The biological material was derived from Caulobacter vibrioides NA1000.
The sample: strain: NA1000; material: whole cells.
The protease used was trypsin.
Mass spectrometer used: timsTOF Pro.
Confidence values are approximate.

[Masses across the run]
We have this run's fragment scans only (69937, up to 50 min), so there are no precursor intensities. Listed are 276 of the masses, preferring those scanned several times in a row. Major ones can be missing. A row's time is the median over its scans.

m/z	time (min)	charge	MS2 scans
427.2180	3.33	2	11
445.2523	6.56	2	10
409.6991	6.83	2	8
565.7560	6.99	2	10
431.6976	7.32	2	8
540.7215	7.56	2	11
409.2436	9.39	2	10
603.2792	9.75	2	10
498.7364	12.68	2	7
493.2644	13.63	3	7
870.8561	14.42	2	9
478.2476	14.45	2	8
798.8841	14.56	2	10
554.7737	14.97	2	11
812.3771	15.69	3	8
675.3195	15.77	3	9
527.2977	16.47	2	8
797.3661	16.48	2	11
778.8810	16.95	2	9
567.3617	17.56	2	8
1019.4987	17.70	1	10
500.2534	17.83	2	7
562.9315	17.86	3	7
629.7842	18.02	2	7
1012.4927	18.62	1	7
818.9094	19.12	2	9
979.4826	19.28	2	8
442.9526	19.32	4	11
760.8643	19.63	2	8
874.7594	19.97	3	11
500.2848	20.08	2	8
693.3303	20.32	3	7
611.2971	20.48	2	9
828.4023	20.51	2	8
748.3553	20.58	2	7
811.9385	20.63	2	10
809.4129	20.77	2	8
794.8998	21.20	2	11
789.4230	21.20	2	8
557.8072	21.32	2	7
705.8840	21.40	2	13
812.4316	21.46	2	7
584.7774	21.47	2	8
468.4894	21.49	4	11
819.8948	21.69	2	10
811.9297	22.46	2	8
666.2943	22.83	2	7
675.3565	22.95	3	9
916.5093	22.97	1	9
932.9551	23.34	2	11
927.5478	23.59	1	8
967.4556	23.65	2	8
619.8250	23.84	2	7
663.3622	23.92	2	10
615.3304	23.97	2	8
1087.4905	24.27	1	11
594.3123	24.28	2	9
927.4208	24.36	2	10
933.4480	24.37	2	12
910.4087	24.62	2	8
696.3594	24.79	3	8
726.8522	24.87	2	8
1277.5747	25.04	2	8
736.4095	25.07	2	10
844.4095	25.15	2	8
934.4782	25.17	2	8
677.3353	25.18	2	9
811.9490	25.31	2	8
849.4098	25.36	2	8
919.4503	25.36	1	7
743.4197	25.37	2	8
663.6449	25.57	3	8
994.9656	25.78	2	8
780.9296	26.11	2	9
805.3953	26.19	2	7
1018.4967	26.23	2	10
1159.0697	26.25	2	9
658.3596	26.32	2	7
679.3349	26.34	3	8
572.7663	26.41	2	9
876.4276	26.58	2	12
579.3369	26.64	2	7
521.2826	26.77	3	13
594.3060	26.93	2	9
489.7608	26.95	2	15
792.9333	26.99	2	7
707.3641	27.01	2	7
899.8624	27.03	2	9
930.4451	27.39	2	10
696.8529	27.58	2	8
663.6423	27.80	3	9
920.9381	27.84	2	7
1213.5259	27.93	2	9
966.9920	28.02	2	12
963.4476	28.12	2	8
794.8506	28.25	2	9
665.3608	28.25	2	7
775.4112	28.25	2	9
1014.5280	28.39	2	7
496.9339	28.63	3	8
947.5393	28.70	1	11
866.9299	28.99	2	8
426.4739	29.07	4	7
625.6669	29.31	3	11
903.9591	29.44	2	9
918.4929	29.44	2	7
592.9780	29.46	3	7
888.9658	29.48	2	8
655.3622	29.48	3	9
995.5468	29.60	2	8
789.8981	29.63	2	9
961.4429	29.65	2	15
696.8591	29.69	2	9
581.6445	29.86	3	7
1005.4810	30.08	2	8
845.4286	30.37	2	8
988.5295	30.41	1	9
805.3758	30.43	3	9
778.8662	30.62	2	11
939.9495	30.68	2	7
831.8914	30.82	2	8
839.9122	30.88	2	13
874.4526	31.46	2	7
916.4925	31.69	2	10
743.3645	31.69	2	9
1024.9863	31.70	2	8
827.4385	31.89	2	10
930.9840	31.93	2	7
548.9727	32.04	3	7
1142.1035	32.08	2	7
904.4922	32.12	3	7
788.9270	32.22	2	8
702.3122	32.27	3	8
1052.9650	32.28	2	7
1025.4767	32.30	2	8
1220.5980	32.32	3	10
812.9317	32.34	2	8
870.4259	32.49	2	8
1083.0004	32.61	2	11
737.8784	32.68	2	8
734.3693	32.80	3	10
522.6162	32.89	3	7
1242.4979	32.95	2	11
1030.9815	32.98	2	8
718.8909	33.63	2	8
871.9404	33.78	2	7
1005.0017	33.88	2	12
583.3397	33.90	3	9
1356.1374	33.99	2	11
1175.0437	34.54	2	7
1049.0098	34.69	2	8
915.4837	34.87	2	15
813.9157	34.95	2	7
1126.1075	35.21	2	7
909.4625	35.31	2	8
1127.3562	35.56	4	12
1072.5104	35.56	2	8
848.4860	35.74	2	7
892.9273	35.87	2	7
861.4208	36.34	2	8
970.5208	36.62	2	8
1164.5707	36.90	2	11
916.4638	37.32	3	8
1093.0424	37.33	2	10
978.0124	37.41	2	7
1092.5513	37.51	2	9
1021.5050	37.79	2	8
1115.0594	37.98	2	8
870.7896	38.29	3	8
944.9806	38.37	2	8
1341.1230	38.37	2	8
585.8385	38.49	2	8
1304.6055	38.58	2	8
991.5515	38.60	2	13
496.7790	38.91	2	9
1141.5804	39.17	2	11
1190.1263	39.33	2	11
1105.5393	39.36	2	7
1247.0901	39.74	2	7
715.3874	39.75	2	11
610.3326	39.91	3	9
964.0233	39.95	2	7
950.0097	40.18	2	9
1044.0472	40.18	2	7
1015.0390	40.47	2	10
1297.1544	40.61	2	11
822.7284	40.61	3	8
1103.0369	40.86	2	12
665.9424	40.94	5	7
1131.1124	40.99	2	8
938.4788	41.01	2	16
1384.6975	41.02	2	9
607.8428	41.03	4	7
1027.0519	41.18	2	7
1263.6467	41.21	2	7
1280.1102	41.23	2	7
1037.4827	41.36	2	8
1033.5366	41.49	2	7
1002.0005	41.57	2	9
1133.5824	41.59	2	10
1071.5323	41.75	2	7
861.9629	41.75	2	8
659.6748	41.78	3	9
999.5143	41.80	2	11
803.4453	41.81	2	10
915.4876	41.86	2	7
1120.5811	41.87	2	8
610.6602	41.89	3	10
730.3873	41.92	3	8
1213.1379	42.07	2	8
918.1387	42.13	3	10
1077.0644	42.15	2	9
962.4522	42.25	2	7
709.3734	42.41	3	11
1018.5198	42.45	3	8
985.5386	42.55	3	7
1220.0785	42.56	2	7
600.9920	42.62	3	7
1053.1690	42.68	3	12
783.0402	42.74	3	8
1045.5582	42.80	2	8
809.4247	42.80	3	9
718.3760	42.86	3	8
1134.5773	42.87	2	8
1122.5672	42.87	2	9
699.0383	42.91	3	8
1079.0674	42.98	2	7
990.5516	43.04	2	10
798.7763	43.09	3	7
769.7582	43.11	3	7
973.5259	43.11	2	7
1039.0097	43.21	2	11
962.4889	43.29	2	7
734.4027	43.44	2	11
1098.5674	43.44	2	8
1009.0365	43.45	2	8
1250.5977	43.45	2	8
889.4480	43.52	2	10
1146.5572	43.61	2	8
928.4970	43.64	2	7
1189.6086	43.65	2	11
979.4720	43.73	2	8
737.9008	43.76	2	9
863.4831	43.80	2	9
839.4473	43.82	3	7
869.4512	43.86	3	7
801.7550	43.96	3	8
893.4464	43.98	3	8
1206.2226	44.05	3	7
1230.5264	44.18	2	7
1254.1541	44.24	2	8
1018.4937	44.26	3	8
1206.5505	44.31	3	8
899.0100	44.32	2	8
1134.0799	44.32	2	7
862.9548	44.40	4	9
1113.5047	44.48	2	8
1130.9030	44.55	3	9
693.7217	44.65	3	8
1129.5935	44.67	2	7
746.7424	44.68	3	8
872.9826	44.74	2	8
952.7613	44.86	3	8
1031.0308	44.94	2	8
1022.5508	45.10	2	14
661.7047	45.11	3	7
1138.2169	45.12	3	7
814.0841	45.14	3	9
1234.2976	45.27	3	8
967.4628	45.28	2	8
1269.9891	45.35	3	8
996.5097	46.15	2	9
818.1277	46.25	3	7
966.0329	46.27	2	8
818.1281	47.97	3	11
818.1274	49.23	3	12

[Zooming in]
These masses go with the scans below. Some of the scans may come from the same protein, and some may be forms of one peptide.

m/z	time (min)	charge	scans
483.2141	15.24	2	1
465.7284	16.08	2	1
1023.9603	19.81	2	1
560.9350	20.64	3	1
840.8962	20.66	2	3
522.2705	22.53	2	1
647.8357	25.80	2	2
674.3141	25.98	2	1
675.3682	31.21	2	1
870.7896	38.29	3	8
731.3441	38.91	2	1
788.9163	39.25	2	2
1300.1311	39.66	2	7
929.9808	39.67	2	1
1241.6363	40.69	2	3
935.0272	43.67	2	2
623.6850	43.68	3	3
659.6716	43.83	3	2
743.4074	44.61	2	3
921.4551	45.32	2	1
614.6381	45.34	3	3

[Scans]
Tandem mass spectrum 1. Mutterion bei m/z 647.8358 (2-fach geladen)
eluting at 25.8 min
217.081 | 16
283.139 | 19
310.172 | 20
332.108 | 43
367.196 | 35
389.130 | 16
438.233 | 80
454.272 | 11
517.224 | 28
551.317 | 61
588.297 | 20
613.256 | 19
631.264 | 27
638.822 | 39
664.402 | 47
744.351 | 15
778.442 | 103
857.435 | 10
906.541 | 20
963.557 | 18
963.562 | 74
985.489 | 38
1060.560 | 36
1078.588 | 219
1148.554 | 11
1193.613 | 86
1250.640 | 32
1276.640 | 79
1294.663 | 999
Plausible peptides:
1. TDDGKNLLAGYK, 99%
Source protein: Glycine--tRNA ligase beta subunit (glyS, A0A0H3C804)
Labelled peaks: 310.172 y2, 367.196 y3, 438.233 y4, 551.317 y5, 664.402 y6, 778.442 y7, 906.541 y8, 963.562 y9, 1078.588 y10, 1193.613 y11, 217.081 b2, 332.108 b3, 389.130 b4, 517.224 b5, 631.264 b6, 744.351 b7, 857.435 b8, 985.489 b10, 1148.554 b11, 613.256 b6-H2O, 638.822 precursor-H2O^2, 1294.663 precursor

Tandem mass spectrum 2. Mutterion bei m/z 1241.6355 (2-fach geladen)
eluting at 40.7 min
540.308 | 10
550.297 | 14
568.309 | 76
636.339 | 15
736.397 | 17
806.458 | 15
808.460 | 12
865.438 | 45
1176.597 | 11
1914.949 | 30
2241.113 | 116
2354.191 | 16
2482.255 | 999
Plausible peptides:
1. GALPTGAPAEPAADSAAEVGLYNALR, 90%
Source protein: Glycine--tRNA ligase beta subunit (glyS, A0A0H3C804)
Labelled peaks: 636.339 y5, 806.458 y7, 1914.949 y19, 2241.113 y23, 2354.191 y24, 568.309 b7, 736.397 b9, 865.438 b10, 550.297 b7-H2O, 540.308 a7, 2482.255 precursor

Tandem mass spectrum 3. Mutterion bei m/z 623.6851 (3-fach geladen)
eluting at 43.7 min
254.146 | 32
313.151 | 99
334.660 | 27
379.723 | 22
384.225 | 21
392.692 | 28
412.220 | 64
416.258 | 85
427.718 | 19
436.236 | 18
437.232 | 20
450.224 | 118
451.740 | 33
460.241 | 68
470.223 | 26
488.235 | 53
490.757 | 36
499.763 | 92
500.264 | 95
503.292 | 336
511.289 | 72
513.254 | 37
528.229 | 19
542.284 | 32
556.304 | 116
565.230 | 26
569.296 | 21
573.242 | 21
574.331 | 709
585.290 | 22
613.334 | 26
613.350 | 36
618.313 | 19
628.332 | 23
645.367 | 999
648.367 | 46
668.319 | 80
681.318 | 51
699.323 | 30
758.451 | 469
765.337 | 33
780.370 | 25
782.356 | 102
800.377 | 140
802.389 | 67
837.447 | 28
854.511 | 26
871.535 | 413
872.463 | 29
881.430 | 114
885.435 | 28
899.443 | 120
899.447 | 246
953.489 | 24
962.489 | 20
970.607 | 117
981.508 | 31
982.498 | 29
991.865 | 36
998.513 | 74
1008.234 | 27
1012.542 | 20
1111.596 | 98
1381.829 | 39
Plausible peptides:
1. LSADTPTNVVLLAASIQR, 99%
Source protein: Potassium binding protein Kbp (CCNA_02779, A0A0H3C9Z0)
Labelled peaks: 416.258 y3, 503.292 y4, 574.331 y5, 645.367 y6, 758.451 y7, 871.535 y8, 970.607 y9, 1381.829 y13, 488.235 b5, 585.290 b6, 800.377 b8, 899.447 b9, 998.513 b10, 1111.596 b11, 628.332 y6-NH3, 854.511 y8-NH3, 254.146 b3-H2O, 470.223 b5-H2O, 668.319 b7-H2O, 782.356 b8-H2O, 881.430 b9-H2O, 460.241 a5, 313.151 int. PTN, 412.220 int. PTNV, 511.289 int. PTNVV

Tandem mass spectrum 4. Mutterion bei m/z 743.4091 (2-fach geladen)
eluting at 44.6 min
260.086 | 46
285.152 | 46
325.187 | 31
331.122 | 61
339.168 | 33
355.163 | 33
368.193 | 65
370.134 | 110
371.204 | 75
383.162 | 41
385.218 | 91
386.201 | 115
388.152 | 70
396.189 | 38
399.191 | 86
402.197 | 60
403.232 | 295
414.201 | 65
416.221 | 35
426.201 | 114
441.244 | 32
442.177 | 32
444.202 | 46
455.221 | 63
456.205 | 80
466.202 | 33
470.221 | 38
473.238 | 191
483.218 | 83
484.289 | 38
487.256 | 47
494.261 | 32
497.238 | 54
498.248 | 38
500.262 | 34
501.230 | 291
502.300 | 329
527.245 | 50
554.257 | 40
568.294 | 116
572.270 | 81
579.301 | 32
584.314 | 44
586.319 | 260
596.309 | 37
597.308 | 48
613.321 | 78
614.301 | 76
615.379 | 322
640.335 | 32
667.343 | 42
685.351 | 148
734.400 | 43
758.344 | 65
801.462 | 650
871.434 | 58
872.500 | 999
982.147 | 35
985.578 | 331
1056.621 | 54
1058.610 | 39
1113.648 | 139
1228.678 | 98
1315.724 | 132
Plausible peptides:
1. GLSDGALAWIVQGAK, 99%
Source protein: Potassium binding protein Kbp (CCNA_02779, A0A0H3C9Z0)
Labelled peaks: 403.232 y4, 502.300 y5, 615.379 y6, 801.462 y7, 872.500 y8, 985.578 y9, 1056.621 y10, 1113.648 y11, 1228.678 y12, 1315.724 y13, 501.230 b6, 685.351 b8, 871.434 b9, 385.218 y4-H2O, 386.201 y4-NH3, 355.163 b4-H2O, 483.218 b6-H2O, 596.309 b7-H2O, 667.343 b8-H2O, 473.238 a6, 734.400 precursor-H2O^2, 260.086 int. SDG, 484.289 int. LAWI

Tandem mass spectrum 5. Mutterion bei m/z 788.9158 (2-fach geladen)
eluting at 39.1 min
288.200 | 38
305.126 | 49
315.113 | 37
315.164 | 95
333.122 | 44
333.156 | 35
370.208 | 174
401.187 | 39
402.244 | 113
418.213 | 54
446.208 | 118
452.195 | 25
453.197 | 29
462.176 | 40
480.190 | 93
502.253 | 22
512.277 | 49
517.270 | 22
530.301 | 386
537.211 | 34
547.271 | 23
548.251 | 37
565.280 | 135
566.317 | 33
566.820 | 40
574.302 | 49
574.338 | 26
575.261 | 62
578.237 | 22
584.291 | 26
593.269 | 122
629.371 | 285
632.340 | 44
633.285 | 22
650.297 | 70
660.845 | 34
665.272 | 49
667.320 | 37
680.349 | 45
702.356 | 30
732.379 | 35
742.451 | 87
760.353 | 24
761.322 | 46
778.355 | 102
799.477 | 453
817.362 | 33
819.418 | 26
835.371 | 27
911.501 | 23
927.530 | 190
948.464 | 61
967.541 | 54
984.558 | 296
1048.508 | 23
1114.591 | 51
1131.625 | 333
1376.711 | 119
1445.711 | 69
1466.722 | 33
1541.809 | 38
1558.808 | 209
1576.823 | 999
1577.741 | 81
Plausible peptides:
1. LSGGMFGQGLVQNIR, 99%
Source protein: Potassium binding protein Kbp (CCNA_02779, A0A0H3C9Z0)
Labelled peaks: 288.200 y2, 402.244 y3, 530.301 y4, 629.371 y5, 742.451 y6, 799.477 y7, 927.530 y8, 984.558 y9, 1131.625 y10, 566.317 y10^2, 1376.711 y13, 732.379 y14^2, 315.164 b4, 446.208 b5, 593.269 b6, 650.297 b7, 778.355 b8, 835.371 b9, 948.464 b10, 967.541 y9-NH3, 1114.591 y10-NH3, 680.349 y13-NH3^2, 1445.711 y14-H2O, 575.261 b6-H2O, 760.353 b8-H2O, 761.322 b8-NH3, 817.362 b9-H2O, 418.213 a5, 565.280 a6, 1576.823 precursor, 333.122 int. SGGM, 333.156 int. FGQ, 566.820 y10^2 isotope

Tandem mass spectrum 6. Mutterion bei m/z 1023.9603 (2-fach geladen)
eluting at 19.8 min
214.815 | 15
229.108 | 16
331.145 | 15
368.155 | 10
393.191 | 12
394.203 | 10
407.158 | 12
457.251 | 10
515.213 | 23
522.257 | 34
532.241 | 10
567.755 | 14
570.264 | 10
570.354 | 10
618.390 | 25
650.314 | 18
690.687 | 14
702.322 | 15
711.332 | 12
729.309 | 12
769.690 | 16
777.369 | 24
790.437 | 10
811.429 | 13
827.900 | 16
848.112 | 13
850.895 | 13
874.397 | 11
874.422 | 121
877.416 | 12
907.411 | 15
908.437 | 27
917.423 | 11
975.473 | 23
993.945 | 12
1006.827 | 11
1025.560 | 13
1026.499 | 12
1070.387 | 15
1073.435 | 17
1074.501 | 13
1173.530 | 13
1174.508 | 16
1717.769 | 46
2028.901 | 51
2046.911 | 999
Plausible peptides:
1. SQNPTSNDDLTPQQQM(ox)AR, 90%
Source protein: Cytochrome c oxidase assembly protein CtaG (ctaG, A0A0H3CBS6)
Labelled peaks: 393.191 y3, 777.369 y6, 874.422 y7, 975.473 y8, 1717.769 y15, 729.309 b7, 457.251 y4-CH4SO, 850.895 y15-NH3^2, 907.411 y16-H2O^2, 2046.911 precursor

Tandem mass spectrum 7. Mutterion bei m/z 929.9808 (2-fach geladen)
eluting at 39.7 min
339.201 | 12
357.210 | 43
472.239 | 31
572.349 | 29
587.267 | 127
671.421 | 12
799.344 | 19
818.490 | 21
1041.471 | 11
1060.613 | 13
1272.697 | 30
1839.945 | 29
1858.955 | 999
Plausible peptides:
1. DKIDDPDEIFVGQVIR, 90%
Source protein: Potassium binding protein Kbp (CCNA_02779, A0A0H3C9Z0)
Labelled peaks: 572.349 y5, 671.421 y6, 818.490 y7, 1060.613 y9, 1272.697 y11, 357.210 b3, 472.239 b4, 587.267 b5, 799.344 b7, 1041.471 b9, 339.201 b3-H2O, 1858.955 precursor

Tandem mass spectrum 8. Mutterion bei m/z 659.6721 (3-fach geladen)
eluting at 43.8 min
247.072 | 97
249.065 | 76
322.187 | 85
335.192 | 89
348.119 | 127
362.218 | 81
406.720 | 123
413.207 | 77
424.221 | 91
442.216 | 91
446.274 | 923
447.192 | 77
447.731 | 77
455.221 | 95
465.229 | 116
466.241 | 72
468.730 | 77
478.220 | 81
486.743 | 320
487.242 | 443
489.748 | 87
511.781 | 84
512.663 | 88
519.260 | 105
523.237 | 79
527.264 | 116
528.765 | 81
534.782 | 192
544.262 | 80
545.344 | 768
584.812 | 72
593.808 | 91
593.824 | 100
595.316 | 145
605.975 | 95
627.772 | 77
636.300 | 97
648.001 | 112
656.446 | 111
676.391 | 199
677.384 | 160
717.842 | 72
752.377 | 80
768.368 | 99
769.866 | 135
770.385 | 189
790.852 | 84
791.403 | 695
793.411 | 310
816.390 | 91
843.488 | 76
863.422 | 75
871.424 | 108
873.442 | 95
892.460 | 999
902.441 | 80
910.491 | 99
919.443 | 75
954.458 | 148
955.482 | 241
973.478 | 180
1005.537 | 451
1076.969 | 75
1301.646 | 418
Plausible peptides:
1. KHEFLDTTLTDMVLSAR, 99%
Source protein: Potassium binding protein Kbp (CCNA_02779, A0A0H3C9Z0)
Labelled peaks: 446.274 y4, 545.344 y5, 676.391 y6, 791.403 y7, 892.460 y8, 1005.537 y9, 770.385 b6, 871.424 b7, 486.743 b8^2, 593.808 b10^2, 1301.646 b11, 595.316 y11-H2O^2, 752.377 b6-H2O, 954.458 b8-H2O, 534.782 b9-NH3^2, 584.812 b10-H2O^2, 447.192 int. TDMV, 527.264 int. HEFL

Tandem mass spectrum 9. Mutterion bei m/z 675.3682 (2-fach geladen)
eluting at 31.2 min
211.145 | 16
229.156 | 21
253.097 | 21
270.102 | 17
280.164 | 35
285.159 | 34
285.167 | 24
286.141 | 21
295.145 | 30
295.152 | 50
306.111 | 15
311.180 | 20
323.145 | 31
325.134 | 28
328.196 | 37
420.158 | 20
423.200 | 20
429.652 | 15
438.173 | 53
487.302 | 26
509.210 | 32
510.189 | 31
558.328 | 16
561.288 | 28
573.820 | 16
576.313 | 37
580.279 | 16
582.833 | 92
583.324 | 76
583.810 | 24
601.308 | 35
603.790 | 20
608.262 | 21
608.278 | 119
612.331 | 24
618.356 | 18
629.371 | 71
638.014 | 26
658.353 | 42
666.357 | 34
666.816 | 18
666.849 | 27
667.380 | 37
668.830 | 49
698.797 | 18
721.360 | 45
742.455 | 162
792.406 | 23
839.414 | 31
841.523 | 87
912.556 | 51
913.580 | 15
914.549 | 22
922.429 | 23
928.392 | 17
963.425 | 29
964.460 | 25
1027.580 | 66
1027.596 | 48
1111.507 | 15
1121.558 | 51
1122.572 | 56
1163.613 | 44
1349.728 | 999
Plausible peptides:
1. GGAHDAVLAAAALGR, 99%
Source protein: PurR-family transcriptional regulator (CCNA_00609, A0A0H3C549)
Labelled peaks: 487.302 y5, 558.328 y6, 629.371 y7, 742.455 y8, 841.523 y9, 912.556 y10, 1027.596 y11, 582.833 y12^2, 323.145 b4, 438.173 b5, 509.210 b6, 608.278 b7, 721.360 b8, 792.406 b9, 328.196 y3-NH3, 573.820 y12-H2O^2, 420.158 b5-H2O, 295.152 a4, 580.279 a7, 666.357 precursor-H2O^2, 666.849 precursor-NH3^2, 1349.728 precursor, 286.141 int. DAV, 423.200 int. HDAV

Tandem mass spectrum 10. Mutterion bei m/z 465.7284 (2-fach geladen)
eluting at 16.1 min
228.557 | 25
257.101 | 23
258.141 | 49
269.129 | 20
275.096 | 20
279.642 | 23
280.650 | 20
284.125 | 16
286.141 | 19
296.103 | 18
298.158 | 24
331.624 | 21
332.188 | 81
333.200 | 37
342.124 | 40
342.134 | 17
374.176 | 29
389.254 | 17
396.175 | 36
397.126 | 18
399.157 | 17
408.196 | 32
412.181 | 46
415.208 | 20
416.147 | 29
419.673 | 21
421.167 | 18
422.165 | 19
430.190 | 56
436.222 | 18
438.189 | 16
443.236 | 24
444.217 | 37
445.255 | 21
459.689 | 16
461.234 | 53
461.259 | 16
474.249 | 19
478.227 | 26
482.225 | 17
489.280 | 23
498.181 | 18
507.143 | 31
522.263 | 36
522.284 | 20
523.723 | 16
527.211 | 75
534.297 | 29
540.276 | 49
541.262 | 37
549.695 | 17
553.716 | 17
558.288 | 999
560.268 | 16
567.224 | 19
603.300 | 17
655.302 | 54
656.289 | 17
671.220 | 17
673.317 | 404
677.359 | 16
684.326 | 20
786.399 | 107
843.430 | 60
Plausible peptides:
1. SGLDPEGQK, 99%
Source protein: Potassium binding protein Kbp (CCNA_02779, A0A0H3C9Z0)
Labelled peaks: 332.188 y3, 461.234 y4, 558.288 y5, 279.642 y5^2, 673.317 y6, 786.399 y7, 843.430 y8, 258.141 b3, 656.289 b7, 444.217 y4-NH3, 540.276 y5-H2O, 541.262 y5-NH3, 655.302 y6-H2O, 284.125 int. PEG, 286.141 int. GLD, 412.181 int. PEGQ

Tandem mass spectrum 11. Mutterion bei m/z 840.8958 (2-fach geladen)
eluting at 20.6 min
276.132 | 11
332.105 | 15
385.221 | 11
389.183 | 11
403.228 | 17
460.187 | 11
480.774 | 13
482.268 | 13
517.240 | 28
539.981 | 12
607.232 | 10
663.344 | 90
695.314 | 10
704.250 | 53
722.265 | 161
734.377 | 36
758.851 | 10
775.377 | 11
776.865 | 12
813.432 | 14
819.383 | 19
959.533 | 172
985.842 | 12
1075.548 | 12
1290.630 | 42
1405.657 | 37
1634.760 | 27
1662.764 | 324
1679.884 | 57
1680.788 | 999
Plausible peptides:
1. QFDSEDPKAPYQQK, 99%
Source protein: Potassium binding protein Kbp (CCNA_02779, A0A0H3C9Z0)
Labelled peaks: 403.228 y3, 663.344 y5, 734.377 y6, 959.533 y8, 1290.630 y11, 1405.657 y12, 776.865 y13^2, 276.132 b2, 607.232 b5, 722.265 b6, 385.221 y3-H2O, 460.187 b4-H2O, 704.250 b6-H2O, 1680.788 precursor, 332.105 int. DSE, 389.183 int. PYQ, 517.240 int. PYQQ

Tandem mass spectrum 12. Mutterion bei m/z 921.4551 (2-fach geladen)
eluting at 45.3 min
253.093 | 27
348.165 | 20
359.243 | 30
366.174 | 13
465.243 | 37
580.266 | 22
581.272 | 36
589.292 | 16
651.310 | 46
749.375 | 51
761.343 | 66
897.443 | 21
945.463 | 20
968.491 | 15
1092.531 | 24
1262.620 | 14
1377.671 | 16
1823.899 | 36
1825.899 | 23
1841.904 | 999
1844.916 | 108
Plausible peptides:
1. HDLVDAVFALGDDDLAR, 99%
Source protein: Glycine--tRNA ligase beta subunit (glyS, A0A0H3C804)
Labelled peaks: 359.243 y3, 589.292 y5, 761.343 y7, 945.463 y9, 1092.531 y10, 1262.620 y12, 1377.671 y13, 253.093 b2, 366.174 b3, 465.243 b4, 580.266 b5, 651.310 b6, 897.443 b8, 968.491 b9, 348.165 b3-H2O, 1841.904 precursor

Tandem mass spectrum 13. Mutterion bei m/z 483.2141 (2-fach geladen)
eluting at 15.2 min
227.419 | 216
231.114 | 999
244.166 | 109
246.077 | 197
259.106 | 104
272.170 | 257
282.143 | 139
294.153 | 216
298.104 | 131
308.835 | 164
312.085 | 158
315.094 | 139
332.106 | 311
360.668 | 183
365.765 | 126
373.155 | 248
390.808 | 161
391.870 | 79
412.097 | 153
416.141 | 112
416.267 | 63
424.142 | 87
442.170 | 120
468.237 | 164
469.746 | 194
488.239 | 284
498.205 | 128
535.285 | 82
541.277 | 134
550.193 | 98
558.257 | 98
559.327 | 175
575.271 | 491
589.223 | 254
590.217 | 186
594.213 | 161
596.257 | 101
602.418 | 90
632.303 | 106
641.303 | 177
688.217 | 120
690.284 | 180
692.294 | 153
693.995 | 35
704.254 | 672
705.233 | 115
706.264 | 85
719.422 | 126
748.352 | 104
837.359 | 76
Compared with scan 11, this peptide measures about 715.36 Da lighter. Shifted by that mass: that scan's y8 to 244.166 (y2 here), y11 to 575.271 (y5 here), y12 to 690.284 (y6 here).
Plausible peptides:
1. QFDSEDPK, 99%
Source protein: Potassium binding protein Kbp (CCNA_02779, A0A0H3C9Z0)
Labelled peaks: 244.166 y2, 488.239 y4, 575.271 y5, 690.284 y6, 837.359 y7, 259.106 b2-NH3, 373.155 b3-H2O, 589.223 b5-H2O, 590.217 b5-NH3, 704.254 b6-H2O, 705.233 b6-NH3, 332.106 int. DSE

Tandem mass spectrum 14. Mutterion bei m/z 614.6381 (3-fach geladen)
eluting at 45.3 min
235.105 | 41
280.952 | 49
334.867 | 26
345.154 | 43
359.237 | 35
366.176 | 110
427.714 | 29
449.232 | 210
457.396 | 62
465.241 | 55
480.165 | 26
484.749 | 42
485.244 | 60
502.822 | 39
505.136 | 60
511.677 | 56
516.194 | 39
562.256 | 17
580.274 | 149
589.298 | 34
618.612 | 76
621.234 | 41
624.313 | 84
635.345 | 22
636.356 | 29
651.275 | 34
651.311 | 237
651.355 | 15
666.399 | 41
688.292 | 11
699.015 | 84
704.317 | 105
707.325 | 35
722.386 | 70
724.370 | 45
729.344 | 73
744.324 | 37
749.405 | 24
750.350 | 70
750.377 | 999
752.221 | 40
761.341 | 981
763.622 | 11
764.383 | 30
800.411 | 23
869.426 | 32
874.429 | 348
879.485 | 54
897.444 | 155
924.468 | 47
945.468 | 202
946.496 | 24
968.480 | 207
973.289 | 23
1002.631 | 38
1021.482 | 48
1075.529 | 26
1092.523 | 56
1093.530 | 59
The same neutral mass as scan 12, in a different charge state and at about the same time. Recurring here: scan 12's b6, b8, b9, y3, y5, y7, y9 and y10.
Plausible peptides:
1. HDLVDAVFALGDDDLAR, 99%
Source protein: Glycine--tRNA ligase beta subunit (glyS, A0A0H3C804)
Labelled peaks: 359.237 y3, 589.298 y5, 704.317 y6, 761.341 y7, 874.429 y8, 945.468 y9, 1092.523 y10, 366.176 b3, 465.241 b4, 580.274 b5, 651.311 b6, 750.377 b7, 897.444 b8, 449.232 b8^2, 968.480 b9, 484.749 b9^2, 744.324 y7-NH3, 562.256 b5-H2O, 722.386 a7, 1093.530 y10 isotope

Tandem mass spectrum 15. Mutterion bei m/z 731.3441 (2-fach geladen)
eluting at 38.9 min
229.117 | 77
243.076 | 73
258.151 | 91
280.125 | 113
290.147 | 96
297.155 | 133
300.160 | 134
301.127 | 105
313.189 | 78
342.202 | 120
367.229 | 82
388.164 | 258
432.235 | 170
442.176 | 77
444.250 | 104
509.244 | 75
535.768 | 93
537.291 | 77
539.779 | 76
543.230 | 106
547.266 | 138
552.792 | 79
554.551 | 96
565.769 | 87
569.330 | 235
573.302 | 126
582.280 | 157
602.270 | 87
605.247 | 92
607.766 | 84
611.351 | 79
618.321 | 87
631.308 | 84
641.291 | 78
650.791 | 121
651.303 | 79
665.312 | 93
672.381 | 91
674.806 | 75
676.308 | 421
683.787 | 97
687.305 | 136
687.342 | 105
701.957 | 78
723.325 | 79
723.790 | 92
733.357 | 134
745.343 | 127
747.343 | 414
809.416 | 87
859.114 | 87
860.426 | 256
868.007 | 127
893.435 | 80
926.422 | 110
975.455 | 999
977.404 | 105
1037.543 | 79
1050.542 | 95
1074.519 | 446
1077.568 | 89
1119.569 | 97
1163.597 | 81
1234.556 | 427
Plausible peptides:
1. NIC(cam)VDLAEDAWR, 99%
Source protein: Potassium binding protein Kbp (CCNA_02779, A0A0H3C9Z0)
Labelled peaks: 432.235 y3, 547.266 y4, 676.308 y5, 747.343 y6, 860.426 y7, 975.455 y8, 1074.519 y9, 1234.556 y10, 388.164 b3, 602.270 b5, 665.312 y11-H2O^2, 229.117 int. DL

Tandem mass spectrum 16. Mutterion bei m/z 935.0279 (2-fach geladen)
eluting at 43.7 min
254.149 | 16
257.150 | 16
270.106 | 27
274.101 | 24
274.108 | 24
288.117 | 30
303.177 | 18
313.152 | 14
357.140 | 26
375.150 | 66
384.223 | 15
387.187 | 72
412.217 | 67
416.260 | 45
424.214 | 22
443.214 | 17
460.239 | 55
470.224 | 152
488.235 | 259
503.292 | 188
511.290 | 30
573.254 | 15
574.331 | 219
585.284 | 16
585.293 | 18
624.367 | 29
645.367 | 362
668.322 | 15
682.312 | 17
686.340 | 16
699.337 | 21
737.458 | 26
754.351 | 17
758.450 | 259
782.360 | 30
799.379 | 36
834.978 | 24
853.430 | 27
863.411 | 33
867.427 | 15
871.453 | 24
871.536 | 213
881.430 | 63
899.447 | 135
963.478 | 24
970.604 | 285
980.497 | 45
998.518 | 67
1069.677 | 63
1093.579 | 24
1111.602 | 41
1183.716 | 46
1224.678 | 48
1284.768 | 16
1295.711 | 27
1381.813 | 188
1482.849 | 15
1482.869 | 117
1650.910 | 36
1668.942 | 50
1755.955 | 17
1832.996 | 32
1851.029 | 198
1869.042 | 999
The same neutral mass as scan 3, at another charge and at about the same time. The peaks in common include scan 3's y3, y4, y5, y6, y7, y8, y9 and y13.
Plausible peptides:
1. LSADTPTNVVLLAASIQR, 99%
Source protein: Potassium binding protein Kbp (CCNA_02779, A0A0H3C9Z0)
Labelled peaks: 303.177 y2, 416.260 y3, 503.292 y4, 574.331 y5, 645.367 y6, 758.450 y7, 871.536 y8, 970.604 y9, 1069.677 y10, 1183.716 y11, 1284.768 y12, 1381.813 y13, 1482.869 y14, 1668.942 y16, 834.978 y16^2, 1755.955 y17, 387.187 b4, 488.235 b5, 585.284 b6, 686.340 b7, 899.447 b9, 998.518 b10, 1111.602 b11, 1224.678 b12, 1295.711 b13, 1650.910 y16-H2O, 254.149 b3-H2O, 470.224 b5-H2O, 668.322 b7-H2O, 782.360 b8-H2O, 881.430 b9-H2O, 980.497 b10-H2O, 1093.579 b11-H2O, 460.239 a5, 871.453 a9, 1869.042 precursor, 274.101 int. SAD, 288.117 int. ADT, 313.152 int. PTN, 375.150 int. SADT, 412.217 int. PTNV, 511.290 int. PTNVV, 624.367 int. PTNVVL

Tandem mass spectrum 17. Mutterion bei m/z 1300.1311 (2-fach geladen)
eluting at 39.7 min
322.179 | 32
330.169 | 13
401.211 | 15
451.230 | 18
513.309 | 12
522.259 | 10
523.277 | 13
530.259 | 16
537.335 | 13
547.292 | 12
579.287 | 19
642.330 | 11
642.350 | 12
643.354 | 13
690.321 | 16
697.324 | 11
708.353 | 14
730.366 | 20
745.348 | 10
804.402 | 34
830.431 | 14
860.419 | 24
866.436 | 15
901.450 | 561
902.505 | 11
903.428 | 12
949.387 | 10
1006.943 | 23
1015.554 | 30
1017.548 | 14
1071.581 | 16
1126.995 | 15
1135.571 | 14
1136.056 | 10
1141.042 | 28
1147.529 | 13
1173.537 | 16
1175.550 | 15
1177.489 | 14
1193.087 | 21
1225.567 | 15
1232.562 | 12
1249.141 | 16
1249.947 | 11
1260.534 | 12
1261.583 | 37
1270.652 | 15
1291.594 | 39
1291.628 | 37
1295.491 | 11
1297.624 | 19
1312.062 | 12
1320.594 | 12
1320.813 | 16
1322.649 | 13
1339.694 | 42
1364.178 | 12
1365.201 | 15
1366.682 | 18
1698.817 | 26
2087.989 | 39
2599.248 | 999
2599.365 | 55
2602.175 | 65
Plausible peptides:
1. LTDALQSEADESPDLLPPQGAEFR, 90%
Source protein: Potassium binding protein Kbp (CCNA_02779, A0A0H3C9Z0)
Labelled peaks: 451.230 y3, 522.259 y4, 579.287 y5, 804.402 y7, 901.450 y8, 1339.694 y12, 1135.571 y21^2, 1193.087 y22^2, 330.169 b3, 401.211 b4, 642.350 b6, 1173.537 b11, 1260.534 b12, 1698.817 b16, 690.321 y6-NH3, 1322.649 y12-NH3, 1232.562 a12, 1291.628 precursor-NH3^2, 2599.248 precursor

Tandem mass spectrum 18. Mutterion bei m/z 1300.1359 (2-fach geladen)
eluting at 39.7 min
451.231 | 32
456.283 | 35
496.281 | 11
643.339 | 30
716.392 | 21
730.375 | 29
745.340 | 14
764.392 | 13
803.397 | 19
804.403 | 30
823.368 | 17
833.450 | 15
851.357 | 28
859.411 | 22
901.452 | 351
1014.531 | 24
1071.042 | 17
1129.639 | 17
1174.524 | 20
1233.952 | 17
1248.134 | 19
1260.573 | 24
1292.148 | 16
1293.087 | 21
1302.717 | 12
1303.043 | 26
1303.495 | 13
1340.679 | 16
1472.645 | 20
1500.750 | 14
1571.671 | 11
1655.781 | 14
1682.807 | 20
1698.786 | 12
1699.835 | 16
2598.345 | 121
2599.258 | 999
The same precursor as scan 17 and at about the same time. The peaks in common include that scan's b16, y3, y7 and y8.
Plausible peptides:
1. LTDALQSEADESPDLLPPQGAEFR, 90%
Source protein: Potassium binding protein Kbp (CCNA_02779, A0A0H3C9Z0)
Labelled peaks: 451.231 y3, 804.403 y7, 901.452 y8, 1014.531 y9, 1260.573 b12, 1472.645 b14, 1698.786 b16, 496.281 b5-H2O, 2599.258 precursor

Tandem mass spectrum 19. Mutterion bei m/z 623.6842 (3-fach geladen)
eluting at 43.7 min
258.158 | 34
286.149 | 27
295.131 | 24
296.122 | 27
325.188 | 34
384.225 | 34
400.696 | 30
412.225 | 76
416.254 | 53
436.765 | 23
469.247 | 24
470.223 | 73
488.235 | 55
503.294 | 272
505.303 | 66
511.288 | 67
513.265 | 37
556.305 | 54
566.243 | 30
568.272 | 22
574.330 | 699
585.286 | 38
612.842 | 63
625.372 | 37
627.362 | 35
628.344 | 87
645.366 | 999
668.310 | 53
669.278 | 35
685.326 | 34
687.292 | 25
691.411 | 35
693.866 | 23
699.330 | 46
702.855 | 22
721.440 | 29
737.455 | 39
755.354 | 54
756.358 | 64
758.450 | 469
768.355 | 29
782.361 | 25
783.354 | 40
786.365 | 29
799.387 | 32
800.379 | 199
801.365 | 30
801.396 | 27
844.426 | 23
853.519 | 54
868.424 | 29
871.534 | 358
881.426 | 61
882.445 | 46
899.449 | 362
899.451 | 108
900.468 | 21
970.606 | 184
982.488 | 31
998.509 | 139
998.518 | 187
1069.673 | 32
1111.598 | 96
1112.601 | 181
Same precursor as scan 3 and at about the same time. Shared peaks include that scan's b10, b11, y4, y5, y6, y7, y8 and y9.
Plausible peptides:
1. LSADTPTNVVLLAASIQR, 98%
Source protein: Potassium binding protein Kbp (CCNA_02779, A0A0H3C9Z0)
Labelled peaks: 503.294 y4, 574.330 y5, 645.366 y6, 758.450 y7, 871.534 y8, 970.606 y9, 1069.673 y10, 691.411 y13^2, 488.235 b5, 585.286 b6, 800.379 b8, 899.449 b9, 998.518 b10, 1111.598 b11, 286.149 y2-NH3, 627.362 y6-H2O, 628.344 y6-NH3, 853.519 y8-H2O, 470.223 b5-H2O, 782.361 b8-H2O, 783.354 b8-NH3, 881.426 b9-H2O, 511.288 int. PTNVV

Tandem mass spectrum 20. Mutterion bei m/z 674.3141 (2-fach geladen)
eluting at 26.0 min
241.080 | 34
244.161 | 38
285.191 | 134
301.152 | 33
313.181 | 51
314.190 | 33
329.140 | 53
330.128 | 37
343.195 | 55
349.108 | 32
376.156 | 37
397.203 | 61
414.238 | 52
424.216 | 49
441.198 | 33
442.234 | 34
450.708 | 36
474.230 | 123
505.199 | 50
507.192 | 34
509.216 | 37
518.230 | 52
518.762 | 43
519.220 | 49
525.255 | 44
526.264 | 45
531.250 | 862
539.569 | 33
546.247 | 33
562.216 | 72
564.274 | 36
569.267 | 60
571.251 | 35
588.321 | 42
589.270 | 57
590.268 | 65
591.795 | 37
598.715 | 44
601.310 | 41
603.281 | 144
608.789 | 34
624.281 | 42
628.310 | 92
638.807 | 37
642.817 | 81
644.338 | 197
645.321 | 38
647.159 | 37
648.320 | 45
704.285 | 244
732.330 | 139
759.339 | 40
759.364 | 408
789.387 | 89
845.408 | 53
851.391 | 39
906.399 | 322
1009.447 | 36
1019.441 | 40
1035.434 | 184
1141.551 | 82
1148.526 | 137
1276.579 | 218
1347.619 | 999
Plausible peptides:
1. AAGLEM(ox)DIGPDSR, 99%
Source protein: Potassium binding protein Kbp (CCNA_02779, A0A0H3C9Z0)
Labelled peaks: 474.230 y4, 531.250 y5, 644.338 y6, 759.364 y7, 906.399 y8, 1035.434 y9, 518.230 y9^2, 1148.526 y10, 603.281 y11^2, 1276.579 y12, 638.807 y12^2, 313.181 b4, 442.234 b5, 589.270 b6, 704.285 b7, 509.216 y9-H2O^2, 1141.551 y11-CH4SO, 424.216 b5-H2O, 571.251 b6-H2O, 285.191 a4, 414.238 a5, 1347.619 precursor, 376.156 int. M(ox)DI, 505.199 int. LEM(ox)D

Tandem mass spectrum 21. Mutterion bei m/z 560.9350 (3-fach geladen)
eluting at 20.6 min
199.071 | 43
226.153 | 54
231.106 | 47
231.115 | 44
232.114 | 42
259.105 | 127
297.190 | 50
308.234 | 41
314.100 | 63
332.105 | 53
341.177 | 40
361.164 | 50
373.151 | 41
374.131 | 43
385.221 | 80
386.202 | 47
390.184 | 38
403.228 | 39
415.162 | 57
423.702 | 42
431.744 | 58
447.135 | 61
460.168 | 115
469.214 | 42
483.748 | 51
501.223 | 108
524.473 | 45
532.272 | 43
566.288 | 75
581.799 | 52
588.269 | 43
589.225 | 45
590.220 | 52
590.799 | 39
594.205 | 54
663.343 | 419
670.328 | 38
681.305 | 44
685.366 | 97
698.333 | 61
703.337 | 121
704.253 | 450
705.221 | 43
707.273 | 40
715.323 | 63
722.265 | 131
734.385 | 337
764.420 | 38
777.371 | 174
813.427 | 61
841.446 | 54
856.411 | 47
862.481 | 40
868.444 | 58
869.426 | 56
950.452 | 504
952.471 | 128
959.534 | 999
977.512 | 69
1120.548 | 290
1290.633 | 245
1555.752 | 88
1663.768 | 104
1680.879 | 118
Same neutral mass as scan 11, in a different charge state and at about the same time. The peaks in common include that scan's b6, y3, y5, y6, y8 and y11.
Plausible peptides:
1. QFDSEDPKAPYQQK, 99%
Source protein: Potassium binding protein Kbp (CCNA_02779, A0A0H3C9Z0)
Labelled peaks: 403.228 y3, 566.288 y4, 663.343 y5, 734.385 y6, 862.481 y7, 431.744 y7^2, 959.534 y8, 1290.633 y11, 703.337 y12^2, 722.265 b6, 385.221 y3-H2O, 386.202 y3-NH3, 259.105 b2-NH3, 373.151 b3-H2O, 374.131 b3-NH3, 589.225 b5-H2O, 704.253 b6-H2O, 226.153 int. PK, 447.135 int. DSED, 685.366 int. PKAPYQ

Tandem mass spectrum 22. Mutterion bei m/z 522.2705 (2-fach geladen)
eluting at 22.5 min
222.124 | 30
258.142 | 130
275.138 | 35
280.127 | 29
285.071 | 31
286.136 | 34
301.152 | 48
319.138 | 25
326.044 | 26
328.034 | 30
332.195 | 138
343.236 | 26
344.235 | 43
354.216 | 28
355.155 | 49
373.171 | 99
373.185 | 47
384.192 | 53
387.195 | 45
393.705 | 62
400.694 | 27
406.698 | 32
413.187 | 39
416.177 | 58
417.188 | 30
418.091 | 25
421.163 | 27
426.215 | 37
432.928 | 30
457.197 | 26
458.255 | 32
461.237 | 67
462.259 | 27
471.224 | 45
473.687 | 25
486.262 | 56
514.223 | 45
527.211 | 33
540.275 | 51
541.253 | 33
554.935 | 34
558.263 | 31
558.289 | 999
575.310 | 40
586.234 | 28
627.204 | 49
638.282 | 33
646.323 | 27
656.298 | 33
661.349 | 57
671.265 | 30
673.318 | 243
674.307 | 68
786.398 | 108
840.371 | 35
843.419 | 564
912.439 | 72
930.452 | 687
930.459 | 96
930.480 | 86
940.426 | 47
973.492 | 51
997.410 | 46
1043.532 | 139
Against scan 10, this peptide measures about 113.08 Da heavier. The peaks in common include scan 10's y3, y4, y5, y6, y7 and y8.
Plausible peptides:
1. LSGLDPEGQK, 99%
Source protein: Potassium binding protein Kbp (CCNA_02779, A0A0H3C9Z0)
Labelled peaks: 332.195 y3, 461.237 y4, 558.289 y5, 673.318 y6, 786.398 y7, 393.705 y7^2, 843.419 y8, 930.452 y9, 258.142 b3, 486.262 b5, 540.275 y5-H2O, 541.253 y5-NH3, 656.298 y6-NH3, 912.439 y9-H2O, 1043.532 precursor, 373.171 int. SGLD

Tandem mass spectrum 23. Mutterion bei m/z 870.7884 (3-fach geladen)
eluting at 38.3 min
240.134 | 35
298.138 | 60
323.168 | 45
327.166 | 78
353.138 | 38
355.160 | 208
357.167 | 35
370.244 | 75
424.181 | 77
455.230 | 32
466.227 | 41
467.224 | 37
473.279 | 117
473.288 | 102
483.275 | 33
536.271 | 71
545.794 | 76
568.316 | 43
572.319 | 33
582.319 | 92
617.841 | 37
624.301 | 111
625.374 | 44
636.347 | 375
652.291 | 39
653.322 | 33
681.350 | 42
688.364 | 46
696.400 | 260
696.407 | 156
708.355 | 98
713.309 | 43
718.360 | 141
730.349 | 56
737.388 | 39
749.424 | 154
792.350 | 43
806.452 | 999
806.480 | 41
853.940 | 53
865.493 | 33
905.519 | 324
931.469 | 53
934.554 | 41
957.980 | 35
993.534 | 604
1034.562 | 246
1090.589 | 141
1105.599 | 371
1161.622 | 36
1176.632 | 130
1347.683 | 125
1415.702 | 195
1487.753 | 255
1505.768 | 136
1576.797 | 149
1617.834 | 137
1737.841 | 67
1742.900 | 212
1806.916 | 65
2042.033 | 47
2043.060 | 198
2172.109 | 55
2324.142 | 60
Relative to scan 2, the neutral mass is about 128.09 Da heavier. The peaks in common include scan 2's y5 and y7. Moved by the same mass: scan 2's b7 to 696.407 (b8 here), b10 to 993.534 (b11 here).
Plausible peptides:
1. KGALPTGAPAEPAADSAAEVGLYNALR, 99%
Source protein: Glycine--tRNA ligase beta subunit (glyS, A0A0H3C804)
Labelled peaks: 473.279 y4, 636.347 y5, 749.424 y6, 806.452 y7, 905.519 y8, 1034.562 y9, 1105.599 y10, 1176.632 y11, 1617.834 y16, 957.980 y19^2, 370.244 b4, 625.374 b7, 696.407 b8, 993.534 b11, 1090.589 b12, 545.794 b12^2, 1161.622 b13, 1347.683 b15, 1505.768 b17, 1576.797 b18, 931.469 b21^2, 240.134 b3-NH3, 572.319 b13-H2O^2, 1487.753 b17-H2O, 298.138 int. PAE, 327.166 int. PTGA, 355.160 int. PAAD, 466.227 int. PAEPA

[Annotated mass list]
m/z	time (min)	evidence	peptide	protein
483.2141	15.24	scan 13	QFDSEDPK	Potassium binding protein Kbp (A0A0H3C9Z0)
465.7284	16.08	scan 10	SGLDPEGQK	Potassium binding protein Kbp (A0A0H3C9Z0)
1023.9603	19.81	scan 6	SQNPTSNDDLTPQQQM(ox)AR	ctaG
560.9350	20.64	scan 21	QFDSEDPKAPYQQK	Potassium binding protein Kbp (A0A0H3C9Z0)
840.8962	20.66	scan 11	QFDSEDPKAPYQQK	Potassium binding protein Kbp (A0A0H3C9Z0)
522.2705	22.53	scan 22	LSGLDPEGQK	Potassium binding protein Kbp (A0A0H3C9Z0)
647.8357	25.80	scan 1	TDDGKNLLAGYK	glyS
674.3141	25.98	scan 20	AAGLEM(ox)DIGPDSR	Potassium binding protein Kbp (A0A0H3C9Z0)
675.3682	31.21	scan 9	GGAHDAVLAAAALGR	PurR-family transcriptional regulator (A0A0H3C549)
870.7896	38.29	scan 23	KGALPTGAPAEPAADSAAEVGLYNALR	glyS
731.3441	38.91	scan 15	NIC(cam)VDLAEDAWR	Potassium binding protein Kbp (A0A0H3C9Z0)
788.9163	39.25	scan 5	LSGGMFGQGLVQNIR	Potassium binding protein Kbp (A0A0H3C9Z0)
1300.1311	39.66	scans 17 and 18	LTDALQSEADESPDLLPPQGAEFR	Potassium binding protein Kbp (A0A0H3C9Z0)
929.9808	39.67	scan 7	DKIDDPDEIFVGQVIR	Potassium binding protein Kbp (A0A0H3C9Z0)
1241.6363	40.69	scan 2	GALPTGAPAEPAADSAAEVGLYNALR	glyS
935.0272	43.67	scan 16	LSADTPTNVVLLAASIQR	Potassium binding protein Kbp (A0A0H3C9Z0)
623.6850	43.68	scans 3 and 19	LSADTPTNVVLLAASIQR	Potassium binding protein Kbp (A0A0H3C9Z0)
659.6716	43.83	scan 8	KHEFLDTTLTDMVLSAR	Potassium binding protein Kbp (A0A0H3C9Z0)
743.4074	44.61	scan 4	GLSDGALAWIVQGAK	Potassium binding protein Kbp (A0A0H3C9Z0)
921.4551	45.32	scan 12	HDLVDAVFALGDDDLAR	glyS
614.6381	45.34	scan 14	HDLVDAVFALGDDDLAR	glyS

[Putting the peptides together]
- Scans 1, 2, 12, 14 and 23: 4 peptides of Glycine--tRNA ligase beta subunit (glyS, A0A0H3C804). These scans cover residues 544-560, 574-585 and 597-623 of its 692 residues.
- Scans 3, 4, 5, 7, 8, 10, 11, 13, 15, 16, 17, 18, 19, 20, 21 and 22: 12 peptides of Potassium binding protein Kbp (CCNA_02779, A0A0H3C9Z0). These scans cover residues 15-32, 56-70, 130-139, 150-161, 205-221, 249-262, 279-306, 373-396 and 429-444 of its 454 residues.